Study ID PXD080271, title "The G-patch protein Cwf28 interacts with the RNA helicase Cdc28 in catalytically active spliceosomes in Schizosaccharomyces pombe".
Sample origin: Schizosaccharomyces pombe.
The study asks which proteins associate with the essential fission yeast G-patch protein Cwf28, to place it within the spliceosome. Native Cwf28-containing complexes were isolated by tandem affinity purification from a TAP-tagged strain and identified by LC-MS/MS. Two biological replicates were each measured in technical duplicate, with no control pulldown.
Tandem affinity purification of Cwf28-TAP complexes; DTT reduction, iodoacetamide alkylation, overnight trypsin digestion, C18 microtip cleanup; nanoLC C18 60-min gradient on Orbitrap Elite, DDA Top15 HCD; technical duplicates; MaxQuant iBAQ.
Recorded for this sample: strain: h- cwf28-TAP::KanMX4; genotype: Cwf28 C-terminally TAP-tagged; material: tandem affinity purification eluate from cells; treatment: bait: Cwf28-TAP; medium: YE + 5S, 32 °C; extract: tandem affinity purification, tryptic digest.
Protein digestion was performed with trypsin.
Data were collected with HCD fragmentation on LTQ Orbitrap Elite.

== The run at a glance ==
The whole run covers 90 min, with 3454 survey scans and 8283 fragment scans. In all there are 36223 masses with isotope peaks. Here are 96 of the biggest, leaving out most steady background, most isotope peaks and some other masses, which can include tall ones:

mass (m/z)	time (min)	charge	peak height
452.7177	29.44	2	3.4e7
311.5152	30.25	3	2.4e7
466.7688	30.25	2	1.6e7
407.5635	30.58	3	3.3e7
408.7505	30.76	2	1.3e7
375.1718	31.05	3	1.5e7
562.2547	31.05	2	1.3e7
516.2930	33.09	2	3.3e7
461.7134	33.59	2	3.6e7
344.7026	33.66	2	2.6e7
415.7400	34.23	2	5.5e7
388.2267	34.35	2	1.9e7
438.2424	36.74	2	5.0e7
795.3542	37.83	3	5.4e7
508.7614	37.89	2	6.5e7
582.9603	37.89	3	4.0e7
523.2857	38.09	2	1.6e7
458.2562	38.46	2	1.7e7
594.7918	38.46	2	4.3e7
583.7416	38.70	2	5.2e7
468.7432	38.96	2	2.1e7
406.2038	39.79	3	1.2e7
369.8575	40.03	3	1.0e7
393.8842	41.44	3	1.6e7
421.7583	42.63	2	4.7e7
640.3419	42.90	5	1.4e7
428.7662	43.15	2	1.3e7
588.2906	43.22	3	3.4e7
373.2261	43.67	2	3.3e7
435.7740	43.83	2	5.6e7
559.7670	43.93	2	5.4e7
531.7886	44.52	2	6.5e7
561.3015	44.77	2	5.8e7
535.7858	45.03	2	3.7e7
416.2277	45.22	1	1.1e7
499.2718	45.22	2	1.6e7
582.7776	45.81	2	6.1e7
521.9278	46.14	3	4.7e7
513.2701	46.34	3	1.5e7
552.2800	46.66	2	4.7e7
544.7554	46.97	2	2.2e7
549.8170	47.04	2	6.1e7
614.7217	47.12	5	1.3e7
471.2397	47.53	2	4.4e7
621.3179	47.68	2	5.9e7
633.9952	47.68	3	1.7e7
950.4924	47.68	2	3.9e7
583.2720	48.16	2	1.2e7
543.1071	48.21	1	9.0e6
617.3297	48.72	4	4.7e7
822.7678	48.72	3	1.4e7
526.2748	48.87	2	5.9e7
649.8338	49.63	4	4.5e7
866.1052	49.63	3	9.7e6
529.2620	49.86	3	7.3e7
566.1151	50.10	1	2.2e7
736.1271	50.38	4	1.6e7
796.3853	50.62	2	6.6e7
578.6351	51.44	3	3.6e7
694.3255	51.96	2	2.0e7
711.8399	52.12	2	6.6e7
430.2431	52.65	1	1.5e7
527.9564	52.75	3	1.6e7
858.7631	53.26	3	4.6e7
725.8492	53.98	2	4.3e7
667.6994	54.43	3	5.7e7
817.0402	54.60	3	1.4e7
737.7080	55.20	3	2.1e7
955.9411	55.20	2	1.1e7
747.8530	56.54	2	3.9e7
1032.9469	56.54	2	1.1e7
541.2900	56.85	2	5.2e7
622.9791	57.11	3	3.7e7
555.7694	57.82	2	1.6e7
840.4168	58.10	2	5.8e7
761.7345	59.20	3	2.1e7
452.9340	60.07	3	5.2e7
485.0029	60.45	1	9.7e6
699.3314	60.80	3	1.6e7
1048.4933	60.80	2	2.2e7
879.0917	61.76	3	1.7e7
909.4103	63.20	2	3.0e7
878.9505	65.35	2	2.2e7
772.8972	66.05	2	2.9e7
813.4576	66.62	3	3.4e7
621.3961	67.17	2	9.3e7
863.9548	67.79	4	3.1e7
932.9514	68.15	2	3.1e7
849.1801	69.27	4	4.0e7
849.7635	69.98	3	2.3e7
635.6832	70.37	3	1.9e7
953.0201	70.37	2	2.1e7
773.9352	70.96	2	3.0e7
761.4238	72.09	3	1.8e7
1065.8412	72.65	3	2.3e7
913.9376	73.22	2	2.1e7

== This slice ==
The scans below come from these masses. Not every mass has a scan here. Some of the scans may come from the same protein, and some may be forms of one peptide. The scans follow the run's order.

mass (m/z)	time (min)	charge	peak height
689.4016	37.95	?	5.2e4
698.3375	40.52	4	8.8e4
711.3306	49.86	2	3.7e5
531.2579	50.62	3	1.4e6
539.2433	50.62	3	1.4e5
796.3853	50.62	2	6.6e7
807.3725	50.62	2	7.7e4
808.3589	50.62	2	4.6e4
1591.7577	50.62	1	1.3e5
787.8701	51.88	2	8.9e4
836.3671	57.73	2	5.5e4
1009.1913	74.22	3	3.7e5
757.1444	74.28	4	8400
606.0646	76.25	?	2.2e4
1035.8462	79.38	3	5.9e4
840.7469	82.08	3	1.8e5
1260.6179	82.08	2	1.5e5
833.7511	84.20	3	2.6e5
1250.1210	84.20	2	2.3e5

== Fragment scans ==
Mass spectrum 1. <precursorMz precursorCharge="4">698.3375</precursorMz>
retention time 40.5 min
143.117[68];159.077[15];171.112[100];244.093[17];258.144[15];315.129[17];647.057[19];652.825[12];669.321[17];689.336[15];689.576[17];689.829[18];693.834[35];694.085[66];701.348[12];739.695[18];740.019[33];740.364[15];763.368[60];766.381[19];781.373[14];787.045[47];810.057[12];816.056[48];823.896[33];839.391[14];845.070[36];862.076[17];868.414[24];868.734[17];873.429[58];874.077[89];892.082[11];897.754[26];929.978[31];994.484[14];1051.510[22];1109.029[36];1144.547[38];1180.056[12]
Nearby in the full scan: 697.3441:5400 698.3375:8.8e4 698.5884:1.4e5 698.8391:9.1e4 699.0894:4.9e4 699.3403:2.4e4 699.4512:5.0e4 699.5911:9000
Putative peptide: VASSSAADNEIVDWKANNSNEKAQNK - 0.99
Protein: Pre-mRNA-splicing factor cwf28 (cwf28, O43031)
Matched peaks:
- y13++, 766.381
- y14++, 823.896
- y15++, 873.429
- y16++, 929.978
- y17++, 994.484
- y18++, 1051.510
- y18+++, 701.348
- y19++, 1109.029
- y19+++, 739.695
- y20+++, 763.368
- y21++, 1180.056
- y21+++, 787.045
- y22+++, 816.056
- y23+++, 845.070
- y24+++, 874.077
- y25+++, 897.754
- b2+, 171.112
- b3+, 258.144
- b12+, 1144.547
- a2+, 143.117
- parent-H2O++++, 693.834
- parent-NH3++++, 694.085
- int(AS), 159.077
- int(NE), 244.093

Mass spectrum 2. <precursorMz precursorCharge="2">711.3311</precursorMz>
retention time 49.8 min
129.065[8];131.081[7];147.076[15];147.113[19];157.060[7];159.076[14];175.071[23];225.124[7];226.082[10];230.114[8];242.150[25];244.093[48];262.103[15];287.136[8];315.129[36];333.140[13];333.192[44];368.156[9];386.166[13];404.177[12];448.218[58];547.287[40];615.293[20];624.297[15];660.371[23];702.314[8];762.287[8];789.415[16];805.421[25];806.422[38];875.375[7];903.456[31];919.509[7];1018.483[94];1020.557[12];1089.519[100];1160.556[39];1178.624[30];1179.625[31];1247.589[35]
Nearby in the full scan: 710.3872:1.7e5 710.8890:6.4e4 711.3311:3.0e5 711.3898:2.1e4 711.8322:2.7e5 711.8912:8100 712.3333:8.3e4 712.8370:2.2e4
Putative peptide: SSSAADNEIVDWK - 0.99
Protein: Pre-mRNA-splicing factor cwf28 (cwf28, O43031)
Matched peaks:
- y1+, 147.113
- y2+, 333.192
- y3+, 448.218
- y4+, 547.287
- y5+, 660.371
- y6+, 789.415
- y7+, 903.456
- y8+, 1018.483
- y9+, 1089.519
- y10+, 1160.556
- y11+, 1247.589
- y11++, 624.297
- b2+, 175.071
- b3+, 262.103
- b4+, 333.140
- b5+, 404.177
- b8+, 762.287
- b9+, 875.375
- y11-H2O++, 615.293
- b2-H2O+, 157.060
- b3-H2O+, 244.093
- b4-H2O+, 315.129
- b5-H2O+, 386.166
- a2+, 147.076
- int(SA-CO), 131.081
- int(SA), 159.076
- int(SAA), 230.114

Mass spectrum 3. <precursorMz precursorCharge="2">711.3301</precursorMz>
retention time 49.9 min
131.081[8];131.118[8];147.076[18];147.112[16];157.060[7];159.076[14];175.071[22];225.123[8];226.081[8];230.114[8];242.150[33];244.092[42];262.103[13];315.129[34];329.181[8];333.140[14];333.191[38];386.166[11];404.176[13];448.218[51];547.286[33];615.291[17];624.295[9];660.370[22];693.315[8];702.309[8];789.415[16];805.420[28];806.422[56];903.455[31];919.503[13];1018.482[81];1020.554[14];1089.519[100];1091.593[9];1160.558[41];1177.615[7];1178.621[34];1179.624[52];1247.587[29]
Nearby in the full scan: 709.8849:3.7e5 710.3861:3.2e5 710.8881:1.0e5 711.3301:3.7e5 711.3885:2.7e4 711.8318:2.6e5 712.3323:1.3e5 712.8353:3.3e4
Same precursor as scan 2 and at about the same time. Recurring here: that scan's y5+, y6+, y7+, y8+, y9+, y10+, y11+ and y11++.
Putative peptide: SSSAADNEIVDWK - 0.99
Protein: Pre-mRNA-splicing factor cwf28 (cwf28, O43031)
Matched peaks:
- y1+, 147.112
- y2+, 333.191
- y3+, 448.218
- y4+, 547.286
- y5+, 660.370
- y6+, 789.415
- y7+, 903.455
- y8+, 1018.482
- y9+, 1089.519
- y10+, 1160.558
- y11+, 1247.587
- y11++, 624.295
- b2+, 175.071
- b3+, 262.103
- b4+, 333.140
- b5+, 404.176
- y11-H2O++, 615.291
- b2-H2O+, 157.060
- b3-H2O+, 244.092
- b4-H2O+, 315.129
- b5-H2O+, 386.166
- a2+, 147.076
- int(SA-CO), 131.081
- int(SA), 159.076
- int(SAA), 230.114

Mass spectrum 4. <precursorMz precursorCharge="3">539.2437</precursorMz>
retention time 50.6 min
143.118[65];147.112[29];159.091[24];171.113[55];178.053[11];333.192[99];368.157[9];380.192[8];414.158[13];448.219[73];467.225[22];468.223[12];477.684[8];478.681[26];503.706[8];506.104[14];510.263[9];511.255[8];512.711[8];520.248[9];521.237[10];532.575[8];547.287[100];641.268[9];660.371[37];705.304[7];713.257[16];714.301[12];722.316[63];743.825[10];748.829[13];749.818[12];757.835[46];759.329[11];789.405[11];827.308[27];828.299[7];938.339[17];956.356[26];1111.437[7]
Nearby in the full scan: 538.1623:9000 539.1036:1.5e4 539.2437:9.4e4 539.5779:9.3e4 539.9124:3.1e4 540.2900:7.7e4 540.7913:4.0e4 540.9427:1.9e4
Compared with scan 2, the neutral mass is about 194.06 Da heavier. Recurring here: scan 2's y1+, y2+, y3+, y4+ and y5+. Moved by the same mass: scan 2's b8+ to 956.356 (b10+ here).
Putative peptide: VASSSAADNEIVDWK and an aluminium ion in place of three protons (+23.958 Da), position not fixed by the fragments - 0.90
Protein: Pre-mRNA-splicing factor cwf28 (cwf28, O43031)
Matched peaks:
- y1+, 147.112
- y2+, 333.192
- y3+, 448.219
- y4+, 547.287
- y5+, 660.371
- b2+, 171.113
- b9+, 827.308
- b10+, 956.356
- y13-H2O++, 714.301
- y14-H2O++, 749.818
- b10-H2O+, 938.339
- a2+, 143.118
- imm(W), 159.091

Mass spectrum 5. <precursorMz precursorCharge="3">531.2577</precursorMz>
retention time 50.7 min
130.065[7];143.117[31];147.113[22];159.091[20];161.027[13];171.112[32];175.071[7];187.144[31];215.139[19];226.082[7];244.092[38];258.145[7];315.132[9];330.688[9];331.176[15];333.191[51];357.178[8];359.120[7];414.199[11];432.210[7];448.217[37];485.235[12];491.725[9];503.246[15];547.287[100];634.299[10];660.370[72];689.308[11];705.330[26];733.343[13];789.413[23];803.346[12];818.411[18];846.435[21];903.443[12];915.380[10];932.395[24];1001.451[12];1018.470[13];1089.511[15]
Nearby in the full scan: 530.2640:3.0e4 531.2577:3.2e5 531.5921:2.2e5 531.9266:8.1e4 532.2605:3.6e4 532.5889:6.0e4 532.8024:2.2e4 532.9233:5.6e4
Compared with scan 4, this peptide measures about 23.96 Da lighter. Recurring here: scan 4's b2+, y1+, y2+, y3+, y4+ and y5+. Moved by the same mass: that scan's b9+ to 803.346, b10+ to 932.395.
Putative peptide: VASSSAADNEIVDWK - 0.99
Protein: Pre-mRNA-splicing factor cwf28 (cwf28, O43031)
Matched peaks:
- y1+, 147.113
- y2+, 333.191
- y3+, 448.217
- y4+, 547.287
- y5+, 660.370
- y5++, 330.688
- y6+, 789.413
- y8+, 1018.470
- y9+, 1089.511
- b2+, 171.112
- b3+, 258.145
- b5+, 432.210
- b6+, 503.246
- b8+, 689.308
- b9+, 803.346
- b10+, 932.395
- y8-NH3+, 1001.451
- b5-H2O+, 414.199
- b6-H2O+, 485.235
- a2+, 143.117
- int(SS), 175.071
- int(NE-H2O), 226.082
- int(NE), 244.092
- int(NEI), 357.178
- int(DNE), 359.120
- imm(W), 159.091

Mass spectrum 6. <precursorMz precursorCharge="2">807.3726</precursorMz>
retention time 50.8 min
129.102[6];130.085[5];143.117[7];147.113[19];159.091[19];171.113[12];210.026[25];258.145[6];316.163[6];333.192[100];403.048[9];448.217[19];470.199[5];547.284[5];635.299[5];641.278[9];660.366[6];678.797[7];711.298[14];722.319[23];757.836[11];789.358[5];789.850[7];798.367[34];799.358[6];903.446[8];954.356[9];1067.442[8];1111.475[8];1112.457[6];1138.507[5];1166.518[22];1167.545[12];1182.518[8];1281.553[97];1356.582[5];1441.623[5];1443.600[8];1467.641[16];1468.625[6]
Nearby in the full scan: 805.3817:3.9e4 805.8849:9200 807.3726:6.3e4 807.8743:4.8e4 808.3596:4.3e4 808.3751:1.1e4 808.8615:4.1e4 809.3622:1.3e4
Compared with scan 5, the neutral mass is about 21.98 Da heavier. The peaks in common include that scan's b2+, b3+, y1+, y2+, y3+, y4+ and y5+. Shifted by that mass: that scan's b8+ to 711.298.
Putative peptide: VASSSAADNEIVDWK plus a sodium ion in place of a proton (+21.982 Da), site not determined - 0.90
Protein: Pre-mRNA-splicing factor cwf28 (cwf28, O43031)
Matched peaks:
- y1+, 147.113
- y2+, 333.192
- y3+, 448.217
- y4+, 547.284
- y5+, 660.366
- y7+, 903.446
- y10+, 1182.518
- y11++, 635.299
- y12+, 1356.582
- y12++, 678.797
- y13++, 722.319
- y14++, 757.836
- b2+, 171.113
- b3+, 258.145
- b8+, 711.298
- b11+, 1067.442
- b12+, 1166.518
- b13+, 1281.553
- b14+, 1467.641
- y1-H2O+, 129.102
- y1-NH3+, 130.085
- y2-NH3+, 316.163
- a2+, 143.117
- parent-H2O++, 798.367
- imm(W), 159.091

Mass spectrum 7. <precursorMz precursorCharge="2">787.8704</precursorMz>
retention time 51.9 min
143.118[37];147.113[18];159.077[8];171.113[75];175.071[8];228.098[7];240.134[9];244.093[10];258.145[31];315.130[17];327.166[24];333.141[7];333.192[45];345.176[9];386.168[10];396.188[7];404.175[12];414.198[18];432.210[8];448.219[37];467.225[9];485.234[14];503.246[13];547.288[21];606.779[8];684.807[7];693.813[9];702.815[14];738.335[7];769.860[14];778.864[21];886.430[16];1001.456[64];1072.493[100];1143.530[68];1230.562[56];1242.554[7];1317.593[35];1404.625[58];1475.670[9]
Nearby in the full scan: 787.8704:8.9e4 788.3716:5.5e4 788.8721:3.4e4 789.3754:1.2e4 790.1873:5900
Relative to scan 5, the neutral mass is about 17.03 Da lighter. The peaks in common include scan 5's b2+, b3+, b5+, b6+, y1+, y2+, y3+ and y4+. Moved by the same mass: that scan's y8+ to 1001.456, y9+ to 1072.493.
Putative peptide: VASSSAADN[-17.0265]EIVDWK - 0.70; something else - 0.30
Protein: Pre-mRNA-splicing factor cwf28 (cwf28, O43031), if the peptide is right
Matched peaks:
- y1+, 147.113
- y2+, 333.192
- y3+, 448.219
- y4+, 547.288
- y7+, 886.430
- y8+, 1001.456
- y9+, 1072.493
- y10+, 1143.530
- y11+, 1230.562
- y12+, 1317.593
- y13+, 1404.625
- y13++, 702.815
- y14+, 1475.670
- y14++, 738.335
- b2+, 171.113
- b3+, 258.145
- b4+, 345.176
- b5+, 432.210
- b6+, 503.246
- b13+, 1242.554
- y11-H2O++, 606.779
- y13-H2O++, 693.813
- b3-H2O+, 240.134
- b4-H2O+, 327.166
- b5-H2O+, 414.198
- b6-H2O+, 485.234
- a2+, 143.118
- parent-H2O++, 778.864
- int(AS), 159.077
- int(SS), 175.071
- int(ASSS), 333.141

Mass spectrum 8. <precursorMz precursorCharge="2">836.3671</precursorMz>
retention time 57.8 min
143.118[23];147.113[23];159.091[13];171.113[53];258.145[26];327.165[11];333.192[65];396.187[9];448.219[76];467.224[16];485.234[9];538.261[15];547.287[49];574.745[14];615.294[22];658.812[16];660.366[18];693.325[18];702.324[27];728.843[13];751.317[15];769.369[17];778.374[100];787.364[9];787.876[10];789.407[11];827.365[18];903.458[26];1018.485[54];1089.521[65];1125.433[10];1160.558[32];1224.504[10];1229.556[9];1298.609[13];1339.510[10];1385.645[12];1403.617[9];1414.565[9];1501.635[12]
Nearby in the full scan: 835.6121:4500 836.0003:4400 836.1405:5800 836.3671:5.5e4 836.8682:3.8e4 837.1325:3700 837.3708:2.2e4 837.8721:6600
Compared with scan 5, the neutral mass is about 79.97 Da heavier. Shared peaks include that scan's y1+, y2+, y3+, y4+, y5+, y6+, y8+ and y9+.
Putative peptide: VASSS[+79.9663]AADNEIVDWK - 0.75; VASS[+79.9663]SAADNEIVDWK - 0.25
The fragments leave the site open.
Protein: Pre-mRNA-splicing factor cwf28 (cwf28, O43031)
Matched peaks under the best match:
- y1+, 147.113
- y2+, 333.192
- y3+, 448.219
- y4+, 547.287
- y5+, 660.366
- y6+, 789.407
- y7+, 903.458
- y8+, 1018.485
- y9+, 1089.521
- y10+, 1160.558
- y13++, 751.317
- b2+, 171.113
- b3+, 258.145
- b12+, 1224.504
- y11-H3PO4++, 615.294
- y12-H3PO4++, 658.812
- y13-H3PO4++, 702.324
- b4-H2O+, 327.165
- b6-H3PO4+, 485.234
- a2+, 143.118
- parent-H2O++, 827.365
- imm(W), 159.091

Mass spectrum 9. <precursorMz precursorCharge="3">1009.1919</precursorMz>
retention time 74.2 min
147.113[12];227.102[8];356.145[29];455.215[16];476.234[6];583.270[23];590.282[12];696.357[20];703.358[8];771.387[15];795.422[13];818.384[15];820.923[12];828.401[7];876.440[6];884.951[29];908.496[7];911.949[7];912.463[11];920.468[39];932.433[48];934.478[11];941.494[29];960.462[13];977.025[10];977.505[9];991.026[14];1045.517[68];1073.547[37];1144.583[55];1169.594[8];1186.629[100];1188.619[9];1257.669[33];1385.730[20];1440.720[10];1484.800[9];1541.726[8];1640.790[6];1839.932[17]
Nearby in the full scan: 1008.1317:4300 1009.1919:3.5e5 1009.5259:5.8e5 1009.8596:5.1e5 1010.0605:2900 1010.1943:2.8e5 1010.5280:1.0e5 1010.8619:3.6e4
Putative peptide: IATNKESTDILPEEVQLVLNDLNDDVK - 0.99
Protein: Pre-mRNA-splicing factor cwf28 (cwf28, O43031)
Matched peaks:
- y1+, 147.113
- y4+, 476.234
- y5+, 590.282
- y6+, 703.358
- y7+, 818.384
- y8+, 932.433
- y9+, 1045.517
- y10+, 1144.583
- y11+, 1257.669
- y12+, 1385.730
- y13+, 1484.800
- y16+, 1839.932
- y16++, 920.468
- b9+, 960.462
- b10+, 1073.547
- b11+, 1186.629
- b14++, 771.387
- b15++, 820.923
- b16++, 884.951
- b17++, 941.494
- b18++, 991.026
- y16-NH3++, 911.949
- b8-NH3+, 828.401
- b11-NH3+, 1169.594
- b16-NH3++, 876.440
- int(PE), 227.102
- int(PEE), 356.145
- int(PEEV), 455.215
- int(PEEVQ), 583.270
- int(PEEVQL), 696.357

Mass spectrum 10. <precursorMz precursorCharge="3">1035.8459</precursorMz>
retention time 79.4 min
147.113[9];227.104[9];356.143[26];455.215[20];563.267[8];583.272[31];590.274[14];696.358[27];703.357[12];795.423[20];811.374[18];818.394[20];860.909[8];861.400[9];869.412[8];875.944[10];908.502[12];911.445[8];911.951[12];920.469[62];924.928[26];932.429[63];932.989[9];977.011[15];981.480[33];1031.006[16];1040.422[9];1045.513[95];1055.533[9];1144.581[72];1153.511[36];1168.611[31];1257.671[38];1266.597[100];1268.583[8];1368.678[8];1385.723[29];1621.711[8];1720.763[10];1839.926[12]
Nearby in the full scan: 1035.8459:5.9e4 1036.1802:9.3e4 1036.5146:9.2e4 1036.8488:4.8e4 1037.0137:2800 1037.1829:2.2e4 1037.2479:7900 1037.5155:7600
Against scan 9, the neutral mass is about 79.96 Da heavier. The peaks in common include scan 9's y7+, y8+, y9+, y10+, y11+, y12+, y16+ and y16++. Shifted by that mass, divided by the ion's charge: that scan's b9+ to 1040.422, b10+ to 1153.511, b11+ to 1266.597, b14++ to 811.374, b15++ to 860.909.
Putative peptide: IATNKES[+79.9663]TDILPEEVQLVLNDLNDDVK - 0.70; IAT[+79.9663]NKESTDILPEEVQLVLNDLNDDVK - 0.10; IATNKEST[+79.9663]DILPEEVQLVLNDLNDDVK - 0.05
The fragments leave the site open.
Protein: Pre-mRNA-splicing factor cwf28 (cwf28, O43031)
Matched peaks under the best match:
- y1+, 147.113
- y5+, 590.274
- y6+, 703.357
- y7+, 818.394
- y8+, 932.429
- y9+, 1045.513
- y10+, 1144.581
- y11+, 1257.671
- y12+, 1385.723
- y16+, 1839.926
- y16++, 920.469
- y17++, 977.011
- b9+, 1040.422
- b10+, 1153.511
- b11+, 1266.597
- b14+, 1621.711
- b14++, 811.374
- b15++, 860.909
- b16++, 924.928
- b17++, 981.480
- b18++, 1031.006
- y12-NH3+, 1368.678
- y16-NH3++, 911.951
- b10-H3PO4+, 1055.533
- b11-H3PO4+, 1168.611
- b16-H3PO4++, 875.944
- int(PE), 227.104
- int(PEE), 356.143
- int(PEEV), 455.215
- int(PEEVQ), 583.272
- int(PEEVQL), 696.358

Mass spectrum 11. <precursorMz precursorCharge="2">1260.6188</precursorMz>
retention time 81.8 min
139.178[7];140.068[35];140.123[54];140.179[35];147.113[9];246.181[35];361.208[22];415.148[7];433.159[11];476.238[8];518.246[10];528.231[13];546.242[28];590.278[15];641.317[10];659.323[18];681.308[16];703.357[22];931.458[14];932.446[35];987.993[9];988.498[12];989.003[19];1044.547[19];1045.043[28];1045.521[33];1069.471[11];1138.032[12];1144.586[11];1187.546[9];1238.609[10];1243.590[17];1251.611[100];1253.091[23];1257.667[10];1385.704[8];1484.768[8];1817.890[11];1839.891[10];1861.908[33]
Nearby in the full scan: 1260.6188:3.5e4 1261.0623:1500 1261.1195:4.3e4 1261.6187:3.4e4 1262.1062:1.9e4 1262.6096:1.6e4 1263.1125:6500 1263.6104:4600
Relative to scan 9, this peptide measures about 505.33 Da lighter. Shared peaks include that scan's y5+, y6+, y8+, y9+, y10+, y11+, y12+ and y13+.
Putative peptide: ESTDILPEEVQLVLNDLNDDVK + a sodium ion in place of a proton (+21.982 Da) (site open) - 0.90
Protein: Pre-mRNA-splicing factor cwf28 (cwf28, O43031)
Matched peaks:
- y1+, 147.113
- y2+, 246.181
- y3+, 361.208
- y4+, 476.238
- y5+, 590.278
- y6+, 703.357
- y8+, 932.446
- y9+, 1045.521
- y10+, 1144.586
- y11+, 1257.667
- y12+, 1385.704
- y13+, 1484.768
- y16+, 1861.908
- y16++, 931.458
- y17++, 987.993
- y18++, 1044.547
- b4+, 433.159
- b5+, 546.242
- b6+, 659.323
- b16+, 1817.890
- b4-H2O+, 415.148
- b5-H2O+, 528.231
- b6-H2O+, 641.317
- a5+, 518.246
- parent-H2O++, 1251.611
- y17++ isotope, 988.498
- y17++ 2nd isotope, 989.003
- y18++ isotope, 1045.043

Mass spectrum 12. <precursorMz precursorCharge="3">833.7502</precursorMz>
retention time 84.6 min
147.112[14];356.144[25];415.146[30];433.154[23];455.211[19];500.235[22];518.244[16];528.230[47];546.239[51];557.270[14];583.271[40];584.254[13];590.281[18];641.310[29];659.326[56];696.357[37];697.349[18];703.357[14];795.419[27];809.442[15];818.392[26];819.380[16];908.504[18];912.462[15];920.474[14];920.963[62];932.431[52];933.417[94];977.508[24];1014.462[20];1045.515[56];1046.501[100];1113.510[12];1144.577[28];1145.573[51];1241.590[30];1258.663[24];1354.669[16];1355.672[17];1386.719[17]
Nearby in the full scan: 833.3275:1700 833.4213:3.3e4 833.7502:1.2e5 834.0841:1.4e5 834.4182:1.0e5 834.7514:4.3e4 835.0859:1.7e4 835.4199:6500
Relative to scan 11, the neutral mass is about 20.99 Da lighter. Shared peaks include scan 11's b4+, b5+, b6+, y1+, y5+ and y6+. Moved by the same mass, divided by the ion's charge: scan 11's y16++ to 920.963, y17++ to 977.508.
Putative peptide: ESTDILPEEVQLVLN[+0.9840]DLNDDVK - 0.95
Protein: Pre-mRNA-splicing factor cwf28 (cwf28, O43031)
Matched peaks:
- y1+, 147.112
- y5+, 590.281
- y6+, 703.357
- y7+, 818.392
- y8+, 933.417
- y9+, 1046.501
- y10+, 1145.573
- y11+, 1258.663
- y12+, 1386.719
- y16++, 920.963
- y17++, 977.508
- b4+, 433.154
- b5+, 546.239
- b6+, 659.326
- b9+, 1014.462
- b10+, 1113.510
- b11+, 1241.590
- b12+, 1354.669
- y16-NH3++, 912.462
- b4-H2O+, 415.146
- b5-H2O+, 528.230
- b6-H2O+, 641.310
- a5+, 518.244
- int(PEE), 356.144
- int(PEEV), 455.211
- int(PEEVQ), 583.271
- int(PEEVQL), 696.357
- b12+ isotope, 1355.672

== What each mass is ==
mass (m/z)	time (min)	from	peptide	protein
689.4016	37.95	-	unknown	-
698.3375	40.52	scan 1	VASSSAADNEIVDWKANNSNEKAQNK	cwf28
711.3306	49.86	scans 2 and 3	SSSAADNEIVDWK	cwf28
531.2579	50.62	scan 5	VASSSAADNEIVDWK	cwf28
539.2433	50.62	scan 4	VASSSAADNEIVDWK with an aluminium ion in place of three protons (+23.958 Da) (unlocalised)	cwf28
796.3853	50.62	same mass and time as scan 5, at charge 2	VASSSAADNEIVDWK	cwf28
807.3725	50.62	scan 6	VASSSAADNEIVDWK, carrying a sodium ion in place of a proton (+21.982 Da) at an undetermined site	cwf28
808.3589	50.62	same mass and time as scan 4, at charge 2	VASSSAADNEIVDWK with an aluminium ion in place of three protons (+23.958 Da) (unlocalised)	cwf28
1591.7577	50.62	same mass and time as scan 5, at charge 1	VASSSAADNEIVDWK	cwf28
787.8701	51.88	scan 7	VASSSAADN[-17.0265]EIVDWK (uncertain)	cwf28, if the peptide is right
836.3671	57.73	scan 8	VASSS[+79.9663]AADNEIVDWK (site uncertain)	cwf28
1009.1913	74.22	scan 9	IATNKESTDILPEEVQLVLNDLNDDVK	cwf28
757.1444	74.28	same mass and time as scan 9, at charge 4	IATNKESTDILPEEVQLVLNDLNDDVK	cwf28
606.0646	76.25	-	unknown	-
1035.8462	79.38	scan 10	IATNKES[+79.9663]TDILPEEVQLVLNDLNDDVK (site uncertain)	cwf28
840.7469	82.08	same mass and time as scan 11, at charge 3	ESTDILPEEVQLVLNDLNDDVK with a sodium ion in place of a proton (+21.982 Da); the site is not settled	cwf28
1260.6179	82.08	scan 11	ESTDILPEEVQLVLNDLNDDVK with a sodium ion in place of a proton (+21.982 Da) (unlocalised)	cwf28
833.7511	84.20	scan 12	ESTDILPEEVQLVLN[+0.9840]DLNDDVK	cwf28
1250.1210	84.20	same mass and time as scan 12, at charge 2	ESTDILPEEVQLVLN[+0.9840]DLNDDVK	cwf28

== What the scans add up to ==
- Scans 1, 2, 3, 4, 5, 6, 8, 9, 10, 11 and 12: 5 peptides of Pre-mRNA-splicing factor cwf28 (cwf28, O43031). These scans cover residues 99-151 of its 381 residues. Scan 7 may belong here too.